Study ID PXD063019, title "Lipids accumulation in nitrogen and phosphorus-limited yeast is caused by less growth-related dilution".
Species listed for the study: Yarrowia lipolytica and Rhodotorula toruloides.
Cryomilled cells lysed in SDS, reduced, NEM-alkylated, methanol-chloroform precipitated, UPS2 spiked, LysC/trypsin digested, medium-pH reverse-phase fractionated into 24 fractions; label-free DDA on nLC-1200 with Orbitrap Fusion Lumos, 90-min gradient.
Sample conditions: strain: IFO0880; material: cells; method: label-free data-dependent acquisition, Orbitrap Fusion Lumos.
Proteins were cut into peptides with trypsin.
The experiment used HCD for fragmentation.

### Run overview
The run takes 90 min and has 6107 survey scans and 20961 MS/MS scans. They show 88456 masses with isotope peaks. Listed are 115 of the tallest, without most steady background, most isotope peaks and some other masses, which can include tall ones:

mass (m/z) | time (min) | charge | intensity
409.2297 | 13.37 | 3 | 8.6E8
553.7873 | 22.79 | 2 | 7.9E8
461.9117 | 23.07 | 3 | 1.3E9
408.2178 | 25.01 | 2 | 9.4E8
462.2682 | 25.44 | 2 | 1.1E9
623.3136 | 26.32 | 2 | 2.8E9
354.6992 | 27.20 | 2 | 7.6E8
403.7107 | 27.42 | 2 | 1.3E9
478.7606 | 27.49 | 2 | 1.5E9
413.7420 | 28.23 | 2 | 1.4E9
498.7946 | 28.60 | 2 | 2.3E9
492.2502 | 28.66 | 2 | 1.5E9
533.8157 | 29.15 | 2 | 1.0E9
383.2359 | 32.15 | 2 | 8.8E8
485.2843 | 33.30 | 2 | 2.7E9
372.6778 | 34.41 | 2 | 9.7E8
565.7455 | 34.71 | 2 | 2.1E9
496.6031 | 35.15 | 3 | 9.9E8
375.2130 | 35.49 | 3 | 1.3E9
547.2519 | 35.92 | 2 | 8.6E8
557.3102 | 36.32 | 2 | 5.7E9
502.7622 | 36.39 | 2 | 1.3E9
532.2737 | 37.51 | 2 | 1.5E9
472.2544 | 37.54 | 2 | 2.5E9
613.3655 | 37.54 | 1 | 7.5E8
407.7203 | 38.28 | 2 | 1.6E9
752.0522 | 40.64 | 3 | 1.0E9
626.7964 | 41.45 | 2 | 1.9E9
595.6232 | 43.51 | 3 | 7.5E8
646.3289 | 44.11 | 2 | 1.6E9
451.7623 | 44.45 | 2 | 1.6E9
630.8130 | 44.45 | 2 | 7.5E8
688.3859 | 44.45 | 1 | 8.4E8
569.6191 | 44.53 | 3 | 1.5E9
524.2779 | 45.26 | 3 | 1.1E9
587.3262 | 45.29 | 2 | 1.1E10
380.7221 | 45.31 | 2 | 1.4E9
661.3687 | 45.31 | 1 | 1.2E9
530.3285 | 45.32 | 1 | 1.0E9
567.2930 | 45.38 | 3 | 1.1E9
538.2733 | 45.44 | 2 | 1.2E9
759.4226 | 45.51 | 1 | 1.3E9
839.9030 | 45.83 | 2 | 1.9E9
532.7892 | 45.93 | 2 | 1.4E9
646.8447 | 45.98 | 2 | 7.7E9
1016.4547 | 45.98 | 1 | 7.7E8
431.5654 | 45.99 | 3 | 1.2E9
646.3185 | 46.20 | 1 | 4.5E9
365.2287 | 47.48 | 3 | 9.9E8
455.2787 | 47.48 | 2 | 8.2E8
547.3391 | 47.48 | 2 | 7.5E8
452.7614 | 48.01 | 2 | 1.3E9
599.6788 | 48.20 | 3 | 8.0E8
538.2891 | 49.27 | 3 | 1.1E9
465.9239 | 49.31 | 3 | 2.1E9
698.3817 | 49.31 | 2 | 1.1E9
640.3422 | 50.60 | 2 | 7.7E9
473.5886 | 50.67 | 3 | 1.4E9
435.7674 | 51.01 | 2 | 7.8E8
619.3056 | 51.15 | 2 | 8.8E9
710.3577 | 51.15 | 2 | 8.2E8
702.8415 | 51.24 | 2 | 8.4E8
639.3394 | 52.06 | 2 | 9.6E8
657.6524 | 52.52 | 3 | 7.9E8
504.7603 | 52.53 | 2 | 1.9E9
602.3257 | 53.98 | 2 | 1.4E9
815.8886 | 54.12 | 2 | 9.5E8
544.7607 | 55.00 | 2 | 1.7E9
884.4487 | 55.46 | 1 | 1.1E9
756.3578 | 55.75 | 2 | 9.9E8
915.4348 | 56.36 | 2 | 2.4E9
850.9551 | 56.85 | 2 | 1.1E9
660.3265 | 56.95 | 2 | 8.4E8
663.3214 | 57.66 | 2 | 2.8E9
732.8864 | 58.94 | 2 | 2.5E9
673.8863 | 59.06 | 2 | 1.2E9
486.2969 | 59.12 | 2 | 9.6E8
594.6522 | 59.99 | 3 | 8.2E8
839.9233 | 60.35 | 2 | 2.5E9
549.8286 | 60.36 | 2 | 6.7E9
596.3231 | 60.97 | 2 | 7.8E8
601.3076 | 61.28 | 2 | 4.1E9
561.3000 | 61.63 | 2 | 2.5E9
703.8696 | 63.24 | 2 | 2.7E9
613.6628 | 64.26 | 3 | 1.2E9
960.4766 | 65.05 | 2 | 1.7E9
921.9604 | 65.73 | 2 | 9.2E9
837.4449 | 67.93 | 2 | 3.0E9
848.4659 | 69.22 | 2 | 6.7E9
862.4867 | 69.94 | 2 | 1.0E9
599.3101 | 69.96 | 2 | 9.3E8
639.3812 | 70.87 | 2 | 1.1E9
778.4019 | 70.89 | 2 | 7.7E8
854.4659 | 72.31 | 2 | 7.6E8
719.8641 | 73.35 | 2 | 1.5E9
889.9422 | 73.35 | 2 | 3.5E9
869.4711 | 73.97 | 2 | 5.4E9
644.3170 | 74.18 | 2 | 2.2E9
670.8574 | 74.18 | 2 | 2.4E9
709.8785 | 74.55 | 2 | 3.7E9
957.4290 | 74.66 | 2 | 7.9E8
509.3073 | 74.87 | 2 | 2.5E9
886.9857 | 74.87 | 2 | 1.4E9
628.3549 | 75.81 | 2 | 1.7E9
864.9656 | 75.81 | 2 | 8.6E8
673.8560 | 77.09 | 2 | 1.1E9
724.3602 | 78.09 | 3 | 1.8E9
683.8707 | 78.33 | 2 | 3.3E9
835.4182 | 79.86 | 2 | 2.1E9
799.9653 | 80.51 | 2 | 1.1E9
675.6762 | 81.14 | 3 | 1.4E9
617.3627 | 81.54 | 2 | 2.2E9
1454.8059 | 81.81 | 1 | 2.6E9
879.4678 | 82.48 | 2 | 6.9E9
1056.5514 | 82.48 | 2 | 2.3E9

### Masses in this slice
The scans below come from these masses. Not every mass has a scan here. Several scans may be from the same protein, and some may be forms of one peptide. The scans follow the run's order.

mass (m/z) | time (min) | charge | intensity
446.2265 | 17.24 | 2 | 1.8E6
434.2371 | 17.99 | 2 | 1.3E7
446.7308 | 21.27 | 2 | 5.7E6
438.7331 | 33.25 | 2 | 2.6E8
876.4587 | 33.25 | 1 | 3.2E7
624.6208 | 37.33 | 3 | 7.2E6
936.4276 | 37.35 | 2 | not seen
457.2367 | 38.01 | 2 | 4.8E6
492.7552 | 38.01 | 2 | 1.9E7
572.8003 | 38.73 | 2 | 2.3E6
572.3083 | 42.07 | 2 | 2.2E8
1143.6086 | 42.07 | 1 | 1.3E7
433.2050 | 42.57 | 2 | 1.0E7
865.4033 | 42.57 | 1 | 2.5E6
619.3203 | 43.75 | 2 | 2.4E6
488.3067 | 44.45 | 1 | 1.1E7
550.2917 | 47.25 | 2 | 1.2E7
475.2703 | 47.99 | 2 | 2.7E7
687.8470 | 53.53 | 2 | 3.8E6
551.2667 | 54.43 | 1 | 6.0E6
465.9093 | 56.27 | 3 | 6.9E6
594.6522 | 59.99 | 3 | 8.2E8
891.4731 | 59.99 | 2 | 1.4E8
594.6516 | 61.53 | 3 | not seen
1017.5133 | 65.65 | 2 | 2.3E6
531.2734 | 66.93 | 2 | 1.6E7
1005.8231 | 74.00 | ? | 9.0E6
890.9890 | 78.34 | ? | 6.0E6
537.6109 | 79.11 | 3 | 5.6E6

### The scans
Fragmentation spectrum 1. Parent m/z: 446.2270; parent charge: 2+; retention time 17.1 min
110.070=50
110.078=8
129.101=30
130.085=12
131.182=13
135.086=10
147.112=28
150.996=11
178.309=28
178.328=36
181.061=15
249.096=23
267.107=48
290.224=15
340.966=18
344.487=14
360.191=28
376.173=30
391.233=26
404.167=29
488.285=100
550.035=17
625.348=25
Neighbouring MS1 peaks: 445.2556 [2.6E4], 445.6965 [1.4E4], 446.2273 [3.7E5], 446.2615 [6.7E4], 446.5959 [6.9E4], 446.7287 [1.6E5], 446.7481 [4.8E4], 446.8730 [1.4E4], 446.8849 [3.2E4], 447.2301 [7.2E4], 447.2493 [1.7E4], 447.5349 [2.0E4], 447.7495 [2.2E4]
Identified fragments:
- immonium H, 110.070
- y1-H2O, 129.101
- y1-NH3, 130.085
- y1, 147.112
- b2-H2O, 249.096
- b2, 267.107
- a3, 376.173
- y3, 391.233
- b3, 404.167
- y4, 488.285
- y5, 625.348
Best match: (+42.01)-SHHPPFK
Reliability: 75%
Protein: Flavin reductase-like, FMN-binding domain containing protein (Rt10032_c01g0168, A0A511K733), if the peptide is right

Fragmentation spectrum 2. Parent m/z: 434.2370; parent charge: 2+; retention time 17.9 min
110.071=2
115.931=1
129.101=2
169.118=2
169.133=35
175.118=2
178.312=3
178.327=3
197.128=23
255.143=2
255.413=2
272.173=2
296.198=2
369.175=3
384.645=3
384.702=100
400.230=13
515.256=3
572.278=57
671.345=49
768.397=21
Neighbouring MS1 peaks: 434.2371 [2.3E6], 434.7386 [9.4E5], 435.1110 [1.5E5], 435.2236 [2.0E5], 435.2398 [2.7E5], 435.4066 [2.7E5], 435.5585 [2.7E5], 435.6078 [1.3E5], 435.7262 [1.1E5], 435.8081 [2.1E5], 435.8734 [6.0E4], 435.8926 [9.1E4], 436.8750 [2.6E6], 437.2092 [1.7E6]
Identified fragments:
- a2, 169.133
- y1, 175.118
- b2, 197.128
- y2-NH3, 255.143
- y2, 272.173
- b3, 296.198
- int. PVGD, 369.175
- y7++, 384.702
- y3, 400.230
- y4, 515.256
- y5, 572.278
- y6, 671.345
- y7, 768.397
Best match: VPVGDQPR
Reliability: 99%
Protein: Vacuolar protein sorting-associated protein 1 (FGENESH: predicted gene_7.143, A0A0K3CH27)

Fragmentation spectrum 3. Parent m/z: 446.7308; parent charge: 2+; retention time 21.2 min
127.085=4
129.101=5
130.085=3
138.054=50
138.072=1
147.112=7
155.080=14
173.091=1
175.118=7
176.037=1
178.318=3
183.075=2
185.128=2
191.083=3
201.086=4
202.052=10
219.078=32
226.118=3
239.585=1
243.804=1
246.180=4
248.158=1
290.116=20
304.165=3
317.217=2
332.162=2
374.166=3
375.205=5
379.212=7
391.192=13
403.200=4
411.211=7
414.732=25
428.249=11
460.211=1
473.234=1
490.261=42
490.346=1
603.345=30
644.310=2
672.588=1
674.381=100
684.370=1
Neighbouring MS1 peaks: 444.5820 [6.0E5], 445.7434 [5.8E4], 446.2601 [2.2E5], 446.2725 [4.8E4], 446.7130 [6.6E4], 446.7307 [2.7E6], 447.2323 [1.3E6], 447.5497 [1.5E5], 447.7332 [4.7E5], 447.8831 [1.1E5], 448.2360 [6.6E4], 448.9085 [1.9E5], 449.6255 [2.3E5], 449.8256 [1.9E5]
Identified fragments:
- b2-CH4SO, 155.080
- y1, 175.118
- int. AI, 185.128
- a2, 191.083
- b2, 219.078
- b3-CH4SO, 226.118
- b3, 290.116
- int. M(+15.99)AI, 332.162
- y3-NH3, 374.166
- a4, 375.205
- y7-CH4SO++, 379.212
- y3, 391.192
- b4, 403.200
- y7++, 411.211
- parent-CH4SO++, 414.732
- y4-NH3, 473.234
- y4, 490.261
- y5, 603.345
- y6, 674.381
Best match: AM(+15.99)AIVSER
Reliability: 99%
Protein: Vacuolar protein sorting-associated protein 1 (FGENESH: predicted gene_7.143, A0A0K3CH27)

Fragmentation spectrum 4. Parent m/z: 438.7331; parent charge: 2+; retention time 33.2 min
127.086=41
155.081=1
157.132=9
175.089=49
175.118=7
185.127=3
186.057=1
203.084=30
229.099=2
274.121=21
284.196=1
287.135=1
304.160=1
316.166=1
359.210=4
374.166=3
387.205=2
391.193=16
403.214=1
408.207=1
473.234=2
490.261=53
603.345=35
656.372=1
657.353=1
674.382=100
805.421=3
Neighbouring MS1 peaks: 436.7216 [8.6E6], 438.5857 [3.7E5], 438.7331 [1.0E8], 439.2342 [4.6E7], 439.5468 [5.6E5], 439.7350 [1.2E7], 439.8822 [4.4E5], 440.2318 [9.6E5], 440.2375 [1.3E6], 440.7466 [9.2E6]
Relative to scan 3, this peptide measures about 16.00 Da lighter. Recurring here: that scan's y1, y3, y4, y5 and y6. Shifted by that mass, divided by the ion's charge: that scan's b2 to 203.084, b3 to 274.121, b4 to 387.205, y7++ to 403.214.
Identified fragments:
- int. AI-CO, 157.132
- a2, 175.089
- y1, 175.118
- int. AI, 185.127
- b2, 203.084
- b3, 274.121
- int. AIV, 284.196
- y2-NH3, 287.135
- y2, 304.160
- int. MAI, 316.166
- a4, 359.210
- y3-NH3, 374.166
- b4, 387.205
- y3, 391.193
- y7++, 403.214
- y4-NH3, 473.234
- y4, 490.261
- y5, 603.345
- y6-H2O, 656.372
- y6-NH3, 657.353
- y6, 674.382
- y7, 805.421
Best match: AMAIVSER
Reliability: 99%
Protein: Vacuolar protein sorting-associated protein 1 (FGENESH: predicted gene_7.143, A0A0K3CH27)

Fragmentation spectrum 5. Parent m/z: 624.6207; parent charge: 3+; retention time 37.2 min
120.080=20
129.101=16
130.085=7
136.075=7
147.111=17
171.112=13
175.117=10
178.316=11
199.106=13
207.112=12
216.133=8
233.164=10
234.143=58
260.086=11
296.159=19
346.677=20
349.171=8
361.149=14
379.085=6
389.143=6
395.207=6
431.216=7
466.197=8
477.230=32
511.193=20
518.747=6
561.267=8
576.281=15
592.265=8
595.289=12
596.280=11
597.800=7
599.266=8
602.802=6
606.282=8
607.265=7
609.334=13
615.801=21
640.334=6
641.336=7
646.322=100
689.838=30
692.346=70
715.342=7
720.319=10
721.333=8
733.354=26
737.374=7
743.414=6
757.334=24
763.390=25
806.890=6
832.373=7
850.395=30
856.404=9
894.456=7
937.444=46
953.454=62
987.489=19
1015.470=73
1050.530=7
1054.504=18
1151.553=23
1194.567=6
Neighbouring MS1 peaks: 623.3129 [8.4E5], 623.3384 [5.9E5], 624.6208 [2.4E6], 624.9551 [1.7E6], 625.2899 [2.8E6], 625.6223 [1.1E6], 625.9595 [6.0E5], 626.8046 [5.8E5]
Identified fragments:
- immonium F, 120.080
- y1, 175.117
- b3, 260.086
- y6++, 346.677
- b4-H2O, 389.143
- y5, 595.289
- y12++, 597.800
- y13++, 646.322
- y14++, 689.838
- y6, 692.346
- y15++, 733.354
- y7, 763.390
- y16++, 806.890
- y17++, 850.395
- y9, 937.444
- y10, 1050.530
- y12, 1194.567
Best match: GDSFSSPGSISSAPPHADR
Reliability: 99%
Protein: BY PROTMAP: gi|472582608|gb|EMS20286.1| bZIP transcription factor (AP-1) [Rhodosporidium toruloides NP11] gi|647399072|emb|CDR43478.1| RHTO0S08e02278g1_1 [Rhodosporidium toruloides] (FGENESH: predicted gene_5.348, A0A0K3CEF0)

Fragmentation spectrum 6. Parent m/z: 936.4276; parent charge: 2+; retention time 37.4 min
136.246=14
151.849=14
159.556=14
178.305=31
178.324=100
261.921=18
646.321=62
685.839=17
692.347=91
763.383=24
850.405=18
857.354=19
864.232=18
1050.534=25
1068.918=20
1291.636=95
Same neutral mass as scan 5, at another charge and at about the same time. Shared peaks include scan 5's y6, y7, y10 and y13++.
Identified fragments:
- y13++, 646.321
- y6, 692.347
- y7, 763.383
- y10, 1050.534
- y13, 1291.636
Best match: GDSFSSPGSISSAPPHADR
Reliability: 90%
Protein: BY PROTMAP: gi|472582608|gb|EMS20286.1| bZIP transcription factor (AP-1) [Rhodosporidium toruloides NP11] gi|647399072|emb|CDR43478.1| RHTO0S08e02278g1_1 [Rhodosporidium toruloides] (FGENESH: predicted gene_5.348, A0A0K3CEF0)

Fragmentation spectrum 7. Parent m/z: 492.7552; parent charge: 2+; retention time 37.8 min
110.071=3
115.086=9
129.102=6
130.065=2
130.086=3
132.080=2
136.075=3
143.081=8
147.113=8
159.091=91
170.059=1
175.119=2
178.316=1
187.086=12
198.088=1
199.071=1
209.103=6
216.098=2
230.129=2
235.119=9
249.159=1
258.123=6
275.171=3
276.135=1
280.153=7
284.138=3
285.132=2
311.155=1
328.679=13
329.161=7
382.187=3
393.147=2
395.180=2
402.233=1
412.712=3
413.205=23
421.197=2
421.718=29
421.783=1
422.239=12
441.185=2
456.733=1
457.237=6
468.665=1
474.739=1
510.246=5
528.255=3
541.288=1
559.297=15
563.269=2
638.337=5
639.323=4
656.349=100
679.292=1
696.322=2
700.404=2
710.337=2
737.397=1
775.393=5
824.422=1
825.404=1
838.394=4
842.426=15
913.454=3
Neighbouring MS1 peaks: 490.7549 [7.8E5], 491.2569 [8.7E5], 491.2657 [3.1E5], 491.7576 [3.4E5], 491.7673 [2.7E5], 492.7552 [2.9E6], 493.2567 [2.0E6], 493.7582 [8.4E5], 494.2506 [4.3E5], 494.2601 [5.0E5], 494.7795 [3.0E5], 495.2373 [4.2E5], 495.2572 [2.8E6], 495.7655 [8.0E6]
Identified fragments:
- immonium H, 110.071
- a2, 115.086
- y1-H2O, 129.102
- y1-NH3, 130.086
- b2, 143.081
- y1, 147.113
- immonium W, 159.091
- int. AW-CO, 230.129
- int. PH, 235.119
- int. AW, 258.123
- y2, 275.171
- int. FQ, 276.135
- y4++, 280.153
- int. WP, 284.138
- int. HF, 285.132
- y5++, 328.679
- b3, 329.161
- int. PHF, 382.187
- y6-NH3++, 413.205
- int. WPH, 421.197
- y6++, 421.718
- y3, 422.239
- y7++, 457.237
- int. PHFQ, 510.246
- y4-H2O, 541.288
- y4, 559.297
- b5, 563.269
- y5-NH3, 639.323
- y5, 656.349
- b6, 710.337
- y6-NH3, 825.404
- b7, 838.394
- y6, 842.426
Best match: AAWPHFQK
Reliability: 99%
Protein: RHTO0S32e00518g1_1 (RHTO0S_32e00518g, A0A061BIF9)

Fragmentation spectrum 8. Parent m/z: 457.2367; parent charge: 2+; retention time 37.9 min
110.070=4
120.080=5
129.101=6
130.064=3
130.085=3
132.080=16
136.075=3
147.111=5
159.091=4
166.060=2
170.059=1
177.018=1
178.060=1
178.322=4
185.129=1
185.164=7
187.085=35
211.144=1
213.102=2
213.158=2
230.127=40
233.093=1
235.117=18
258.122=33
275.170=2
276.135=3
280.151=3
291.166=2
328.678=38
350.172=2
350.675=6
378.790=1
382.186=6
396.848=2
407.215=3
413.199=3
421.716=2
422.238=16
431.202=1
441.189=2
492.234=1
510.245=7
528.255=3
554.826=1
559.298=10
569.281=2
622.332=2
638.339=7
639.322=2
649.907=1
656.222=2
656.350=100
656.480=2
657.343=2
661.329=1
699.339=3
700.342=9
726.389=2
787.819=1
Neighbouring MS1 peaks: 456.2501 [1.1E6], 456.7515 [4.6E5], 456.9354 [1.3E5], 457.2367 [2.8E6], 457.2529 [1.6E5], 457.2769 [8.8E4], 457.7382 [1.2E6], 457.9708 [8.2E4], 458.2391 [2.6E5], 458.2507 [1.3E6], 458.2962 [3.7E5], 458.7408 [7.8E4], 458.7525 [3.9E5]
Compared with scan 7, this peptide measures about 71.04 Da lighter. The two peak together, so the shorter may have broken off the longer in the ion source. The peaks in common include scan 7's y1, y2, y3, y4, y4++, y5, y5++ and y6++. Moved by the same mass: scan 7's b3 to 258.122 (b2 here), b5 to 492.234 (b4 here).
Identified fragments:
- immonium H, 110.070
- immonium F, 120.080
- y1-H2O, 129.101
- y1-NH3, 130.085
- y1, 147.111
- immonium W, 159.091
- a2, 230.127
- int. PH, 235.117
- b2, 258.122
- y2, 275.170
- int. FQ, 276.135
- y4++, 280.151
- y5++, 328.678
- int. PHF, 382.186
- y6++, 421.716
- y3, 422.238
- b4, 492.234
- int. PHFQ, 510.245
- y4, 559.298
- y5-NH3, 639.322
- y5, 656.350
Best match: AWPHFQK
Reliability: 99%
Protein: RHTO0S32e00518g1_1 (RHTO0S_32e00518g, A0A061BIF9)

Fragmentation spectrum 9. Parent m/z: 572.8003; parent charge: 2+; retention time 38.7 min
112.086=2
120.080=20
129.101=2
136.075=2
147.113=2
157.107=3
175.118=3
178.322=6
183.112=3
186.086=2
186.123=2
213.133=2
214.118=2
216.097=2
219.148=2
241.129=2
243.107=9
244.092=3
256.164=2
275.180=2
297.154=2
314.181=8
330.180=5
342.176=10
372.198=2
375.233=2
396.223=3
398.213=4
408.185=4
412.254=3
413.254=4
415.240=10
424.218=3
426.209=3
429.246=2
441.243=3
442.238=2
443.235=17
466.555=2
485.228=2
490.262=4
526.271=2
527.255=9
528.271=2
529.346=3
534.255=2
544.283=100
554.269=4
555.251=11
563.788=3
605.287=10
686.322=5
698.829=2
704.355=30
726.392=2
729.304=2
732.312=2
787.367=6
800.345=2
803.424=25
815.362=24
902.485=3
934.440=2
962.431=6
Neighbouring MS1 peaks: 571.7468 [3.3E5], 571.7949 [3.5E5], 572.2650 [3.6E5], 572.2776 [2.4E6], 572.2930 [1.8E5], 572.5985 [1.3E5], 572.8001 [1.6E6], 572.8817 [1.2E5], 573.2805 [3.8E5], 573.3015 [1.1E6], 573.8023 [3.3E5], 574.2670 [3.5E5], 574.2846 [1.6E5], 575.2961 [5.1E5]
Identified fragments:
- immonium R-NH3, 112.086
- y1-H2O, 157.107
- y1, 175.118
- int. AN, 186.086
- int. NV-CO, 186.123
- int. NV, 214.118
- b3, 243.107
- a4, 314.181
- b4, 342.176
- y3, 375.233
- int. NVVV, 412.254
- b5-NH3, 424.218
- b5, 441.243
- y8-NH3++, 443.235
- y4, 490.262
- y10++, 544.283
- parent-H2O++, 563.788
- y5, 605.287
- y6, 704.355
- y7, 803.424
- y8, 902.485
Best match: GANVVVN(+0.98)DLSR
Reliability: 99%
Protein: RHTO0S32e00518g1_1 (RHTO0S_32e00518g, A0A061BIF9)

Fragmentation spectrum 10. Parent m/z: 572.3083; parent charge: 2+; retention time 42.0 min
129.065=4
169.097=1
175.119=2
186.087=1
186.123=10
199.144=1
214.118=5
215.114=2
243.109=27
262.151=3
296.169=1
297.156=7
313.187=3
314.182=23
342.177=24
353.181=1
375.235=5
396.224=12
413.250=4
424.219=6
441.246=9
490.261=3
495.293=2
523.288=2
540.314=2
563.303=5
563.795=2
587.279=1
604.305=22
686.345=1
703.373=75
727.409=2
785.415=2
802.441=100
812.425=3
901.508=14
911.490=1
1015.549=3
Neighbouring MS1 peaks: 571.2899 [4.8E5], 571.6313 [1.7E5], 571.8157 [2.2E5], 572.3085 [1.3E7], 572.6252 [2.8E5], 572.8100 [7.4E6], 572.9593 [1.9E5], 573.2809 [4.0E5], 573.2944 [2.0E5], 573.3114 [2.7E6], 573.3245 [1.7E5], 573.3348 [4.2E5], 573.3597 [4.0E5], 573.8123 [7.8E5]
Relative to scan 9, this peptide measures about 0.98 Da lighter. Recurring here: that scan's b3, b4, b5, y1, y3 and y4. Shifted by that mass: that scan's y5 to 604.305, y6 to 703.373, y7 to 802.441, y8 to 901.508.
Identified fragments:
- b2, 129.065
- y1, 175.119
- int. AN, 186.087
- int. NV-CO, 186.123
- int. VV, 199.144
- int. NV, 214.118
- a3, 215.114
- b3, 243.109
- y2, 262.151
- int. NVV, 313.187
- a4, 314.182
- b4, 342.177
- y3, 375.235
- a5, 413.250
- b5-NH3, 424.219
- b5, 441.246
- y4, 490.261
- b6-NH3, 523.288
- b6, 540.314
- parent-H2O++, 563.303
- parent-NH3++, 563.795
- y5-NH3, 587.279
- y5, 604.305
- y6-NH3, 686.345
- y6, 703.373
- y7-NH3, 785.415
- y7, 802.441
- y8, 901.508
- y9, 1015.549
Best match: GANVVVNDLSR
Reliability: 99%
Protein: RHTO0S32e00518g1_1 (RHTO0S_32e00518g, A0A061BIF9)

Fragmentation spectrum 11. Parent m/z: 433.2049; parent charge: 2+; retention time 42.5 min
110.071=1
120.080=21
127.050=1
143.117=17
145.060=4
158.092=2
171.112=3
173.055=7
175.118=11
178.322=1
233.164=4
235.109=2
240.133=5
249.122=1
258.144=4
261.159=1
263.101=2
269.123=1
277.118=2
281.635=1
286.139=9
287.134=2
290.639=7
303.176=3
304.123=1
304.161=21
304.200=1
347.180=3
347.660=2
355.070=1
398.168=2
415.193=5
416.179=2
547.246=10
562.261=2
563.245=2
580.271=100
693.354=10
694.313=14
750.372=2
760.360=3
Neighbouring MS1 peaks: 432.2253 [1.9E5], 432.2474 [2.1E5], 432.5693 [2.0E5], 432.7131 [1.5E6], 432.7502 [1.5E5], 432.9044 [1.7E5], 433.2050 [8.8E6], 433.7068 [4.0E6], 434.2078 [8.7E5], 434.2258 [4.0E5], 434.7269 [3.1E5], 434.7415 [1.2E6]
Identified fragments:
- immonium F, 120.080
- int. GL-CO, 143.117
- a2, 145.060
- y1-NH3, 158.092
- int. GL, 171.112
- b2, 173.055
- y1, 175.118
- int. LF-CO, 233.164
- int. FE-CO, 249.122
- a3, 258.144
- int. LF, 261.159
- int. FE, 277.118
- y4-H2O++, 281.635
- b3, 286.139
- y2-NH3, 287.134
- y4++, 290.639
- y2, 304.161
- y5++, 347.180
- b4-H2O, 415.193
- y3-NH3, 416.179
- y4-H2O, 562.261
- y4-NH3, 563.245
- y4, 580.271
- y5, 693.354
- y6, 750.372
Best match: DGLFEER
Reliability: 99%
Protein: Nuclear segregation protein Bfr1 (FGENESH: predicted gene_11.119, A0A0K3CM39)

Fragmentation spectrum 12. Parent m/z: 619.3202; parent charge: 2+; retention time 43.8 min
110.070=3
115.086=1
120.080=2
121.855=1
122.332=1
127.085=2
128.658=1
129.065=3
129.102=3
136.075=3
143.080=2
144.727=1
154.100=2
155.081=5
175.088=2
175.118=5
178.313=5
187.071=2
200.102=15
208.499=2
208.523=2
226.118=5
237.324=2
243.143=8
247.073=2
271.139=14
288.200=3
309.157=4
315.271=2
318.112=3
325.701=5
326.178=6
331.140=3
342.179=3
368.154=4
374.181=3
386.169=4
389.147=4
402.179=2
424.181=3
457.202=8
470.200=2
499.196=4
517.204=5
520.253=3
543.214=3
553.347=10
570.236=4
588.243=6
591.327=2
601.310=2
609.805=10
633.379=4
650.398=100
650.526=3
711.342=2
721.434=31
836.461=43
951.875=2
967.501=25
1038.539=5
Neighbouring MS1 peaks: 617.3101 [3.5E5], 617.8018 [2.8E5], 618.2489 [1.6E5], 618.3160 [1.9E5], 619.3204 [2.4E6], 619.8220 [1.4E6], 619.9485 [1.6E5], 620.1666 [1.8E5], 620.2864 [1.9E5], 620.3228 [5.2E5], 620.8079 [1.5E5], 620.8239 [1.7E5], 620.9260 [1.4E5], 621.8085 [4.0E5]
Identified fragments:
- int. AA-CO, 115.086
- b2, 129.065
- int. AA, 143.080
- y1, 175.118
- int. DA, 187.071
- b3, 200.102
- a4, 243.143
- int. MD, 247.073
- b4, 271.139
- y2, 288.200
- int. AMD, 318.112
- y6++, 325.701
- a5, 374.181
- int. AAMD, 389.147
- b5, 402.179
- b6-H2O, 499.196
- b6, 517.204
- y5, 553.347
- b7-H2O, 570.236
- b7, 588.243
- y6-NH3, 633.379
- y6, 650.398
- y7, 721.434
- y8, 836.461
- y9, 967.501
- y10, 1038.539
Best match: GAAAMDAPPPALR
Reliability: 99%
Protein: Vacuolar protein sorting-associated protein 1 (FGENESH: predicted gene_7.143, A0A0K3CH27)

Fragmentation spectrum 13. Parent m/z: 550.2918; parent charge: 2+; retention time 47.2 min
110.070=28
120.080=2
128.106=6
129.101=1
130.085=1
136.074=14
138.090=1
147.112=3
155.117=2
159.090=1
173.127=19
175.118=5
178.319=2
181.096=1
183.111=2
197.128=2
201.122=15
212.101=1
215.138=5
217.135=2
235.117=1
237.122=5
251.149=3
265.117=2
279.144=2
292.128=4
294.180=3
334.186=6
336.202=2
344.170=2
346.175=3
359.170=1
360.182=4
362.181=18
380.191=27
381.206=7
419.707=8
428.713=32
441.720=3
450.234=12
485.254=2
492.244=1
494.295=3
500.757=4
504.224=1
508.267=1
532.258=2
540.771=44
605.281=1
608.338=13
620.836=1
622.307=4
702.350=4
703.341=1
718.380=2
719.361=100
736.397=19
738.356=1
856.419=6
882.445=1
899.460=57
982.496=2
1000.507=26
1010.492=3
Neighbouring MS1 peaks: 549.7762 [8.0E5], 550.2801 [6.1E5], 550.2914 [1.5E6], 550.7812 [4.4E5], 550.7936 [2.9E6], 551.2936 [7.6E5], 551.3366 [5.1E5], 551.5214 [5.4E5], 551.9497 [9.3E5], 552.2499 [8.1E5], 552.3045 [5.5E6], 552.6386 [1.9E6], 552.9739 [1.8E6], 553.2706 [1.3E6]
Identified fragments:
- immonium F, 120.080
- y1-H2O, 129.101
- y1-NH3, 130.085
- immonium Y, 136.074
- y1, 147.112
- a2, 173.127
- b2-H2O, 183.111
- b2, 201.122
- int. TY-CO, 237.122
- int. TY, 265.117
- int. YQ, 292.128
- y2, 294.180
- b3-H2O, 346.175
- y7-NH3++, 441.720
- y7++, 450.234
- b4, 492.244
- y4, 494.295
- y8++, 500.757
- y5, 608.338
- b6-NH3, 702.350
- y6-H2O, 718.380
- y6, 736.397
- y7, 899.460
- y8-H2O, 982.496
- y8, 1000.507
Best match: VTYQNLSFK
Reliability: 99%
Protein: acetylglutamate kinase (FGENESH: predicted gene_10.67, A0A0K3CIA0)

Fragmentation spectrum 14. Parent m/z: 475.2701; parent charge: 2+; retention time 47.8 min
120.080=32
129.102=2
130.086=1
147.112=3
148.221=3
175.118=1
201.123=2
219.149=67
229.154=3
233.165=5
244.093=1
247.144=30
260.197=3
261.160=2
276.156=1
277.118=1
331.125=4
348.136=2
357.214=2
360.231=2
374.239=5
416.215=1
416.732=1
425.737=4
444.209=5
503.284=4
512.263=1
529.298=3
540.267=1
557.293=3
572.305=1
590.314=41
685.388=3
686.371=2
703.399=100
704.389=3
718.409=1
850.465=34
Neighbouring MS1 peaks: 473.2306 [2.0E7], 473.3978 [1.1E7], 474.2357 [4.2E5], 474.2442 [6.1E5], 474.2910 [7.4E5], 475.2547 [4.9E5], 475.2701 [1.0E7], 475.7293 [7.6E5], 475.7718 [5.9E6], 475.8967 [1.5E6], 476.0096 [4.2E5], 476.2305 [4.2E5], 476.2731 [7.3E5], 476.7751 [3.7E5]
Identified fragments:
- immonium F, 120.080
- y1-H2O, 129.102
- y1-NH3, 130.086
- y1, 147.112
- int. LS, 201.123
- a2, 219.149
- int. FL-CO, 233.165
- int. EN, 244.093
- b2, 247.144
- y2, 260.197
- int. FL, 261.160
- int. SEN, 331.125
- y3-NH3, 357.214
- b3, 360.231
- y3, 374.239
- y7-H2O++, 416.732
- y7++, 425.737
- int. LSEN, 444.209
- y4, 503.284
- y5-H2O, 572.305
- y5, 590.314
- y6-H2O, 685.388
- y6-NH3, 686.371
- y6, 703.399
- y7, 850.465
Best match: VFLSENLK
Reliability: 99%
Protein: acetylglutamate kinase (FGENESH: predicted gene_10.67, A0A0K3CIA0)

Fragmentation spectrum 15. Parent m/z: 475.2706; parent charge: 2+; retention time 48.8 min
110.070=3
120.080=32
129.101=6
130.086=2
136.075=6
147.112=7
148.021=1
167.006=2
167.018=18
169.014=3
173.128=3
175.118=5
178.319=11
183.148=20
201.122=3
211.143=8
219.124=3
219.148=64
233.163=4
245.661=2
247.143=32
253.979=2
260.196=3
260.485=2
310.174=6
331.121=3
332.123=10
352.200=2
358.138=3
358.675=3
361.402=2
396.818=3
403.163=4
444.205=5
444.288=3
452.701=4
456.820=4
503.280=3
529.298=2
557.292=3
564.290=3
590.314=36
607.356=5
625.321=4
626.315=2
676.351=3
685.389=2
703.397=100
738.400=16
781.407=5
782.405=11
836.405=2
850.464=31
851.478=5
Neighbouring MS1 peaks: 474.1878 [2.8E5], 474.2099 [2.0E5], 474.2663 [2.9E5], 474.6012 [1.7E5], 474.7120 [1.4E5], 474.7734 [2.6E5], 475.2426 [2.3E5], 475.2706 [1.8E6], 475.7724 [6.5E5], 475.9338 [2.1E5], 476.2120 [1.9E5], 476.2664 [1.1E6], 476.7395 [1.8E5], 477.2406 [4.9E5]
Same precursor as scan 14. The peaks in common include that scan's b2, y1, y2, y4, y5, y6 and y7.
Identified fragments:
- immonium F, 120.080
- y1-H2O, 129.101
- y1-NH3, 130.086
- y1, 147.112
- int. LS-CO, 173.128
- int. LS, 201.122
- a2, 219.148
- b2, 247.143
- y2, 260.196
- int. SEN, 331.121
- y6++, 352.200
- int. LSEN, 444.205
- y4, 503.280
- y5, 590.314
- y6-H2O, 685.389
- y6, 703.397
- y7, 850.464
Best match: VFLSENLK
Reliability: 99%
Protein: acetylglutamate kinase (FGENESH: predicted gene_10.67, A0A0K3CIA0)

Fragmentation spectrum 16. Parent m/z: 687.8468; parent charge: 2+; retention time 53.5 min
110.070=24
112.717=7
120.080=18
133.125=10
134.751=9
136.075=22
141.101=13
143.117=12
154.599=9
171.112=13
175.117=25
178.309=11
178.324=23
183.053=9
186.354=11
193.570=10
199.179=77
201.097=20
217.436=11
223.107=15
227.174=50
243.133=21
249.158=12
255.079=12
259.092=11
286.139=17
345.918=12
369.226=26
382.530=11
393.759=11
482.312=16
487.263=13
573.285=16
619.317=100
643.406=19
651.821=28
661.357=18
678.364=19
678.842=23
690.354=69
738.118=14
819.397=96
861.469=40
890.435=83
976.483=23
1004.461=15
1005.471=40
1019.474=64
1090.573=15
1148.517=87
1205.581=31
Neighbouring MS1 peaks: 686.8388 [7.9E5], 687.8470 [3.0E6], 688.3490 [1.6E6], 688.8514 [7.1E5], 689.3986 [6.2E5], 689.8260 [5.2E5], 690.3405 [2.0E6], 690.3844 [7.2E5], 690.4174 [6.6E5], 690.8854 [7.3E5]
Identified fragments:
- immonium F, 120.080
- y1, 175.117
- a2, 199.179
- b2, 227.174
- int. LE, 243.133
- int. EE, 259.092
- y5, 619.317
- parent-H2O++, 678.842
- y6, 690.354
- y7, 819.397
- y8, 890.435
- y9, 1019.474
- y10, 1148.517
Best match: LLEEAQ(+0.98)APAFER
Reliability: 99%
Protein: Nuclear segregation protein Bfr1 (FGENESH: predicted gene_11.119, A0A0K3CM39)

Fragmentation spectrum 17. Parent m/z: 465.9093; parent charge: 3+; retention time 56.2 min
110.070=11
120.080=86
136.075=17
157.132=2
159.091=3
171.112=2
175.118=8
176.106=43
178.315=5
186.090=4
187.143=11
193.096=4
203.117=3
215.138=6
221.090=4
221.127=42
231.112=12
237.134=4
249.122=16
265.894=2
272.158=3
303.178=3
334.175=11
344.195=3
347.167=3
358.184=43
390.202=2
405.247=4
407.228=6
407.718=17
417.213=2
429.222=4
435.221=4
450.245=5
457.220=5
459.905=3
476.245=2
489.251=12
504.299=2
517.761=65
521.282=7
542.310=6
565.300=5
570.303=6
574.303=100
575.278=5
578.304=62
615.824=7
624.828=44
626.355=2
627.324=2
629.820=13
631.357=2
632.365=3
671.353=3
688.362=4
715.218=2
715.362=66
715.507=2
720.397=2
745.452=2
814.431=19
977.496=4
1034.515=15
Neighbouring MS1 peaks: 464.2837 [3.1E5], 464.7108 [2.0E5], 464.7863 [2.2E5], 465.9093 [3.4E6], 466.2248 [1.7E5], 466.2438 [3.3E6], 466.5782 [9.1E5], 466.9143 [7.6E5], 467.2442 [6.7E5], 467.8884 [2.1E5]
Identified fragments:
- immonium H, 110.070
- immonium F, 120.080
- immonium Y, 136.075
- int. LG, 171.112
- y1, 175.118
- int. TL-CO, 187.143
- int. GY-CO, 193.096
- int. TL, 215.138
- int. GY, 221.090
- a2, 221.127
- b2-H2O, 231.112
- int. VH, 237.134
- b2, 249.122
- int. TLG, 272.158
- y2, 303.178
- int. LGY, 334.175
- b3-H2O, 344.195
- y6++, 358.184
- y7++, 407.718
- b8-H2O++, 429.222
- int. TLGY, 435.221
- y3, 450.245
- int. GYVH, 457.220
- parent-H2O+++, 459.905
- y8++, 489.251
- y9++, 517.761
- y4, 521.282
- y10++, 574.303
- y5, 578.304
- y11-H2O++, 615.824
- y11++, 624.828
- y6, 715.362
- y7, 814.431
- y8, 977.496
- y9, 1034.515
Best match: FTLGYVHGAFQR
Reliability: 99%
Protein: ATP-NAD kinase-like domain-containing protein (FGENESH: predicted gene_12.289, A0A0K3CMT6)

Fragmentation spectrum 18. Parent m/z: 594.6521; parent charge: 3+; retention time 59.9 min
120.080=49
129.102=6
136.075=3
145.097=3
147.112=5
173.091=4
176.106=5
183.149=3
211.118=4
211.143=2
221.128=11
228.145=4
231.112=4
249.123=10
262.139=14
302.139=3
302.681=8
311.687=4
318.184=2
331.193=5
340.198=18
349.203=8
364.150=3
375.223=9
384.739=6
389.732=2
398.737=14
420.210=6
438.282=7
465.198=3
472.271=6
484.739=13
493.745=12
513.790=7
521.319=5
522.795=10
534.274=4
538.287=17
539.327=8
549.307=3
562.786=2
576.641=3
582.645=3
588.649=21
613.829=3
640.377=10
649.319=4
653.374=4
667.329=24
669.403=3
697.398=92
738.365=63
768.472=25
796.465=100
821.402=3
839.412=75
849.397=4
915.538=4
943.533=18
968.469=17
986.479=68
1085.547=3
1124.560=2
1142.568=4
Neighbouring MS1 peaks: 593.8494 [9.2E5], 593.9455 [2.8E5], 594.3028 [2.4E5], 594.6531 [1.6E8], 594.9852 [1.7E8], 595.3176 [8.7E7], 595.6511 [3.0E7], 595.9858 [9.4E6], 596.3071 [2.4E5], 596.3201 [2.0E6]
Identified fragments:
- immonium F, 120.080
- y1-H2O, 129.102
- immonium Y, 136.075
- int. TA-CO, 145.097
- y1, 147.112
- int. TA, 173.091
- int. PI-CO, 183.149
- b2-NH3, 211.118
- int. PI, 211.143
- int. FT-CO, 221.128
- b2, 228.145
- int. FT-H2O, 231.112
- int. FT, 249.123
- y2, 262.139
- b6-H2O++, 311.687
- b7-H2O++, 340.198
- b7++, 349.203
- int. AEY, 364.150
- y3, 375.223
- b8-H2O++, 389.732
- b8++, 398.737
- y7++, 420.210
- b4, 438.282
- int. TAEY, 465.198
- b9++, 472.271
- y8-H2O++, 484.739
- y8++, 493.745
- b10-H2O++, 513.790
- b5-H2O, 521.319
- b10++, 522.795
- y9-H2O++, 534.274
- y4, 538.287
- b5, 539.327
- b11-H2O++, 549.307
- y10-H2O++, 562.786
- parent-H2O+++, 588.649
- b12-H2O++, 613.829
- b6, 640.377
- y5-H2O, 649.319
- y5, 667.329
- a7, 669.403
- b7, 697.398
- y6, 738.365
- a8, 768.472
- b8, 796.465
- y7-H2O, 821.402
- y7, 839.412
- a9, 915.538
- b9, 943.533
- y8-H2O, 968.469
- y8, 986.479
- y9, 1085.547
- y10-H2O, 1124.560
- y10, 1142.568
Best match: ARPITTGVFTAEYLDK
Reliability: 99%
Protein: acetylglutamate kinase (FGENESH: predicted gene_10.67, A0A0K3CIA0)

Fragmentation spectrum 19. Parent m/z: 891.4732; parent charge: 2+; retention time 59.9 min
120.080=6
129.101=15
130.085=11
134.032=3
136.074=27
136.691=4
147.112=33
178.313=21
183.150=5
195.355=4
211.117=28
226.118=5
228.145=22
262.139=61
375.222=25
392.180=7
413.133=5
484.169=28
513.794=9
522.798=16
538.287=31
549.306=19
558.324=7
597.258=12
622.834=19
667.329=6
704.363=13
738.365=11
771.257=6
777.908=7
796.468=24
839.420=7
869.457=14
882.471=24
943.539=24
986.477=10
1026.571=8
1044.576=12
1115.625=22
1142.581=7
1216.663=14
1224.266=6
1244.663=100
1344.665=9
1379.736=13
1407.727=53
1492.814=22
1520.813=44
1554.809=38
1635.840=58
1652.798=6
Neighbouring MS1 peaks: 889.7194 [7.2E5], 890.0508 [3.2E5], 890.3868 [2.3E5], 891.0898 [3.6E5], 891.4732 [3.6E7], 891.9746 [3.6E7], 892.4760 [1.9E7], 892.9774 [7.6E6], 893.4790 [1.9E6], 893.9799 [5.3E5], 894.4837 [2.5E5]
The same neutral mass as scan 18, in a different charge state and at about the same time. Shared peaks include scan 18's y2, y3, y4, y5, y6, y7, y8 and y10.
Identified fragments:
- immonium F, 120.080
- y1-H2O, 129.101
- y1-NH3, 130.085
- immonium Y, 136.074
- y1, 147.112
- b2-NH3, 211.117
- b2, 228.145
- y2, 262.139
- y3, 375.222
- int. YLD, 392.180
- b10-H2O++, 513.794
- b10++, 522.798
- y4, 538.287
- b11-H2O++, 549.306
- b11++, 558.324
- b12++, 622.834
- y5, 667.329
- b13++, 704.363
- y6, 738.365
- y14++, 777.908
- b8, 796.468
- y7, 839.420
- parent-H2O++, 882.471
- b9, 943.539
- y8, 986.477
- b10-H2O, 1026.571
- b10, 1044.576
- b11, 1115.625
- y10, 1142.581
- a12, 1216.663
- b12, 1244.663
- y12, 1344.665
- a13, 1379.736
- b13, 1407.727
- a14, 1492.814
- b14, 1520.813
- y14, 1554.809
- b15, 1635.840
Best match: ARPITTGVFTAEYLDK
Reliability: 99%
Protein: acetylglutamate kinase (FGENESH: predicted gene_10.67, A0A0K3CIA0)

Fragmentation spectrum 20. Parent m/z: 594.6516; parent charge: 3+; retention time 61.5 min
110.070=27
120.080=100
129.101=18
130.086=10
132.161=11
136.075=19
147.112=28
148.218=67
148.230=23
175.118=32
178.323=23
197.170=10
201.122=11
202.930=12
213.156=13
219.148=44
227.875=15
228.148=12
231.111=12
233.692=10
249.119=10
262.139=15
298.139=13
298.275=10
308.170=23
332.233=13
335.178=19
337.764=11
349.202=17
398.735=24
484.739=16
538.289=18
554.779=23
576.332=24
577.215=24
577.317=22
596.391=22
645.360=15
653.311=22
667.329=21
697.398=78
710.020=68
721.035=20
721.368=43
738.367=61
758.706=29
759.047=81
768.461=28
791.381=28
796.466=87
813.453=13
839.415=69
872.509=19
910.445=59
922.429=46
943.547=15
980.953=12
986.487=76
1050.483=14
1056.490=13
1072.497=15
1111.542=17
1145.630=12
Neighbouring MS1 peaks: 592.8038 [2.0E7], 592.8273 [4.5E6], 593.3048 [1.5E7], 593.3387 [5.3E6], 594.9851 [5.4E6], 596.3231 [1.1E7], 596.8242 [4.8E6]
Same neutral mass as scan 19, at another charge, but 2 min later. Shared peaks include scan 19's b9, y1, y2, y4, y5, y6, y7 and y8.
Identified fragments:
- immonium F, 120.080
- y1-H2O, 129.101
- y1-NH3, 130.086
- immonium Y, 136.075
- y1, 147.112
- b2, 228.148
- y2, 262.139
- b3-NH3, 308.170
- b7++, 349.202
- b8++, 398.735
- y8-H2O++, 484.739
- y4, 538.289
- y5, 667.329
- b7, 697.398
- y6, 738.367
- b8, 796.466
- y7, 839.415
- b9, 943.547
- y8, 986.487
Best match: ARPITTGVFTAEYLDK
Reliability: 99%
Protein: acetylglutamate kinase (FGENESH: predicted gene_10.67, A0A0K3CIA0)

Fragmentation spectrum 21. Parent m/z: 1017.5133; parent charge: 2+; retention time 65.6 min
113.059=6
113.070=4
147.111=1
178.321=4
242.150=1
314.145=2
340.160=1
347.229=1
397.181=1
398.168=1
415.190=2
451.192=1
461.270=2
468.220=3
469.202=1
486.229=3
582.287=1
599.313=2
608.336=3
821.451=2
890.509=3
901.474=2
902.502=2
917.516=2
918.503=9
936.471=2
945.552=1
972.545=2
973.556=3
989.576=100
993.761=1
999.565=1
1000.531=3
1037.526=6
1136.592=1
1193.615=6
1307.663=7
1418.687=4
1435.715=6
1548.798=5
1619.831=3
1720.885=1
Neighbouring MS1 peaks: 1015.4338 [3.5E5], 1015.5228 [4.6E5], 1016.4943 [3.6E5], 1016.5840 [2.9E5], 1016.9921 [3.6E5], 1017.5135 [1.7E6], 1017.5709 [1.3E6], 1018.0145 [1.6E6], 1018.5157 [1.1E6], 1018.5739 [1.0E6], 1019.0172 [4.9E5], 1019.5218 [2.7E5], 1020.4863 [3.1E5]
Identified fragments:
- y1, 147.111
- b3, 314.145
- y3, 347.229
- b4-H2O, 397.181
- b4-NH3, 398.168
- b4, 415.190
- y4, 461.270
- b5-H2O, 468.220
- b5-NH3, 469.202
- b5, 486.229
- b6-NH3, 582.287
- b6, 599.313
- y5, 608.336
- y7, 821.451
- y8, 936.471
- y9, 1037.526
- y10, 1136.592
- y11, 1193.615
- y12, 1307.663
- y13-NH3, 1418.687
- y13, 1435.715
- y14, 1548.798
- y15, 1619.831
- y16, 1720.885
Best match: ANQTAIQNGVTDNVFNSIK
Reliability: 99%
Protein: acetylglutamate kinase (FGENESH: predicted gene_10.67, A0A0K3CIA0)

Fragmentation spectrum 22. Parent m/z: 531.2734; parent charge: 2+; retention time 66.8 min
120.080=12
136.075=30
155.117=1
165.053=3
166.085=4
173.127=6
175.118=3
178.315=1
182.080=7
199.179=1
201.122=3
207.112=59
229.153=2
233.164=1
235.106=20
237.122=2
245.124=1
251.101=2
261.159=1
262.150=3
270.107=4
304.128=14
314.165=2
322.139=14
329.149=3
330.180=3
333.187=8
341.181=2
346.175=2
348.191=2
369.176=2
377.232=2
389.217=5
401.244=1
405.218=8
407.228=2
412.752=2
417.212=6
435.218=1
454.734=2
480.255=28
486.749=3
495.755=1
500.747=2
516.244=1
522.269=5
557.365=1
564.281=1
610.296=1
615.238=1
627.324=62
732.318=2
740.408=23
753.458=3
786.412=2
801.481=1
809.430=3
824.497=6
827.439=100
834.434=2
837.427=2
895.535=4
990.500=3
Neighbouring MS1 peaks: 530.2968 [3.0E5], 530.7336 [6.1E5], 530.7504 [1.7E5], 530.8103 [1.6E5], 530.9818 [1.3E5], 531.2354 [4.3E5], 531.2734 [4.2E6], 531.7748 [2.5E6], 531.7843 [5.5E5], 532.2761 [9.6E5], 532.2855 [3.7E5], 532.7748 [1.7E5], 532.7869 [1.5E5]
Identified fragments:
- immonium F, 120.080
- immonium Y, 136.075
- int. SL-CO, 173.127
- y1, 175.118
- int. SL, 201.122
- a2, 207.112
- int. LF-CO, 233.164
- b2, 235.106
- y2-NH3, 245.124
- int. YS, 251.101
- int. LF, 261.159
- y2, 262.150
- b3-H2O, 304.128
- y5++, 314.165
- b3, 322.139
- int. SLF-H2O, 330.180
- y3, 333.187
- int. SLF, 348.191
- y7-H2O++, 405.218
- a4, 407.228
- b4-H2O, 417.212
- b4, 435.218
- y4, 480.255
- y8-H2O++, 486.749
- y8++, 495.755
- parent-H2O++, 522.269
- b5-H2O, 564.281
- y5-NH3, 610.296
- y5, 627.324
- y6, 740.408
- y7-H2O, 809.430
- y7, 827.439
- y8, 990.500
Best match: AYSLFFASR
Reliability: 99%
Protein: RHTO0S32e00518g1_1 (RHTO0S_32e00518g, A0A061BIF9)

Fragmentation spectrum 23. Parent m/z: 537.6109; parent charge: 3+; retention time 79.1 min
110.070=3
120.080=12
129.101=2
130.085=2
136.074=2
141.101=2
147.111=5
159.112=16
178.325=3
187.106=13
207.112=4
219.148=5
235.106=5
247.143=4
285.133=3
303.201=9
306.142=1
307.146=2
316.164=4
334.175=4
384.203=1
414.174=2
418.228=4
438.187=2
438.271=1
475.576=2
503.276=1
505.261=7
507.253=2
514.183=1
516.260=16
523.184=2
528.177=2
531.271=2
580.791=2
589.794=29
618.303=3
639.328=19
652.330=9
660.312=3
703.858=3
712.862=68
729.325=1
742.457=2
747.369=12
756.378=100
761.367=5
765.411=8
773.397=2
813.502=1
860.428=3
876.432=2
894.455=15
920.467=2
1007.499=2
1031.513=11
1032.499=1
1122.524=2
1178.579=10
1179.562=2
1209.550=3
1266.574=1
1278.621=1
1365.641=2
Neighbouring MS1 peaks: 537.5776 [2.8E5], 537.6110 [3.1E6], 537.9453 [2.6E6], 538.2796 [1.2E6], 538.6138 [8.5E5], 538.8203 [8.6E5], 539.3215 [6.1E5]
Identified fragments:
- immonium H, 110.070
- immonium F, 120.080
- y1-H2O, 129.101
- y1-NH3, 130.085
- y1, 147.111
- a2, 159.112
- b2, 187.106
- int. SF-CO, 207.112
- int. FV-CO, 219.148
- int. SF, 235.106
- int. FV, 247.143
- int. FH, 285.133
- y3, 303.201
- b3-H2O, 316.164
- b3, 334.175
- int. VFH, 384.203
- int. FHE, 414.174
- y4, 418.228
- y12+++, 475.576
- y5, 505.261
- y9-H2O++, 507.253
- y9++, 516.260
- int. FVFH, 531.271
- y10-H2O++, 580.791
- y10++, 589.794
- y11++, 639.328
- y6, 652.330
- y12-H2O++, 703.858
- y12++, 712.862
- y13-H2O++, 747.369
- y13++, 756.378
- y7, 765.411
- y8, 894.455
- y9, 1031.513
- y10, 1178.579
- b12, 1365.641
Best match: VSFVFHELFSN(+0.98)GVK
Reliability: 99%
Protein: Vacuolar protein sorting-associated protein 1 (FGENESH: predicted gene_7.143, A0A0K3CH27)

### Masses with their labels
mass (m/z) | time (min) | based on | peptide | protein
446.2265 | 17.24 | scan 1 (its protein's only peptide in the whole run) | (+42.01)-SHHPPFK (uncertain) | Flavin reductase-like, FMN-binding domain containing protein (A0A511K733), if the peptide is right (rests on one peptide)
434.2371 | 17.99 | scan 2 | VPVGDQPR | Vacuolar protein sorting-associated protein 1 (A0A0K3CH27)
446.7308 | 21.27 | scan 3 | AM(+15.99)AIVSER | Vacuolar protein sorting-associated protein 1 (A0A0K3CH27)
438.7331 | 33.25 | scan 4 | AMAIVSER | Vacuolar protein sorting-associated protein 1 (A0A0K3CH27)
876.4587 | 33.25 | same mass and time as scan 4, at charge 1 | AMAIVSER | Vacuolar protein sorting-associated protein 1 (A0A0K3CH27)
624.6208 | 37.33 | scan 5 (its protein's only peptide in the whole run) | GDSFSSPGSISSAPPHADR | BY PROTMAP: gi|472582608|gb|EMS20286.1| bZIP transcription factor (AP-1) [Rhodosporidium toruloides NP11] gi|647399072|emb|CDR43478.1| RHTO0S08e02278g1_1 [Rhodosporidium toruloides] (A0A0K3CEF0) (rests on one peptide)
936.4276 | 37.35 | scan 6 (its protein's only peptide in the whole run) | GDSFSSPGSISSAPPHADR | BY PROTMAP: gi|472582608|gb|EMS20286.1| bZIP transcription factor (AP-1) [Rhodosporidium toruloides NP11] gi|647399072|emb|CDR43478.1| RHTO0S08e02278g1_1 [Rhodosporidium toruloides] (A0A0K3CEF0) (rests on one peptide)
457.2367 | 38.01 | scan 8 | AWPHFQK | RHTO0S32e00518g1_1 (A0A061BIF9)
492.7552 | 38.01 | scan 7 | AAWPHFQK | RHTO0S32e00518g1_1 (A0A061BIF9)
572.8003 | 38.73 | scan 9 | GANVVVN(+0.98)DLSR | RHTO0S32e00518g1_1 (A0A061BIF9)
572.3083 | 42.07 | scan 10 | GANVVVNDLSR | RHTO0S32e00518g1_1 (A0A061BIF9)
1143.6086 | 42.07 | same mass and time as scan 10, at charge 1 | GANVVVNDLSR | RHTO0S32e00518g1_1 (A0A061BIF9)
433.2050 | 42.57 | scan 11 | DGLFEER | Nuclear segregation protein Bfr1 (A0A0K3CM39)
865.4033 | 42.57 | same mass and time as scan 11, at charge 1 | DGLFEER | Nuclear segregation protein Bfr1 (A0A0K3CM39)
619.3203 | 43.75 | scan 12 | GAAAMDAPPPALR | Vacuolar protein sorting-associated protein 1 (A0A0K3CH27)
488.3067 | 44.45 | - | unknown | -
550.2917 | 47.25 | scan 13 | VTYQNLSFK | acetylglutamate kinase (A0A0K3CIA0)
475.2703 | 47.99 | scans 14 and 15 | VFLSENLK | acetylglutamate kinase (A0A0K3CIA0)
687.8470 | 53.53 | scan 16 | LLEEAQ(+0.98)APAFER | Nuclear segregation protein Bfr1 (A0A0K3CM39)
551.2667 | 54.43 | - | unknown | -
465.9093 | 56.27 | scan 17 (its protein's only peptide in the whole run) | FTLGYVHGAFQR | ATP-NAD kinase-like domain-containing protein (A0A0K3CMT6) (rests on one peptide)
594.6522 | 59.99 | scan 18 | ARPITTGVFTAEYLDK | acetylglutamate kinase (A0A0K3CIA0)
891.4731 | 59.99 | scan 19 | ARPITTGVFTAEYLDK | acetylglutamate kinase (A0A0K3CIA0)
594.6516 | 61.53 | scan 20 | ARPITTGVFTAEYLDK | acetylglutamate kinase (A0A0K3CIA0)
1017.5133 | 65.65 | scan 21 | ANQTAIQNGVTDNVFNSIK | acetylglutamate kinase (A0A0K3CIA0)
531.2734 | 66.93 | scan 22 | AYSLFFASR | RHTO0S32e00518g1_1 (A0A061BIF9)
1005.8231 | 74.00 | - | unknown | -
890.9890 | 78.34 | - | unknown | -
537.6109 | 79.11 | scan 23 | VSFVFHELFSN(+0.98)GVK | Vacuolar protein sorting-associated protein 1 (A0A0K3CH27)

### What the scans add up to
- Scans 2, 3, 4, 12 and 23: 4 peptides of Vacuolar protein sorting-associated protein 1 (FGENESH: predicted gene_7.143, A0A0K3CH27). These scans cover residues 165-172, 382-395, 522-529 and 590-602 of its 702 residues.
- Scans 7, 8, 9, 10 and 22: 4 peptides of RHTO0S32e00518g1_1 (RHTO0S_32e00518g, A0A061BIF9). These scans cover residues 24-43 and 422-429 of its 891 residues.
- Scans 11 and 16: 2 peptides of Nuclear segregation protein Bfr1 (FGENESH: predicted gene_11.119, A0A0K3CM39). These scans cover residues 255-261 and 323-334 of its 560 residues.
- Scans 13, 14, 15, 18, 19, 20 and 21: 4 peptides of acetylglutamate kinase (FGENESH: predicted gene_10.67, A0A0K3CIA0). These scans cover residues 178-185, 197-212, 436-454 and 621-629 of its 909 residues.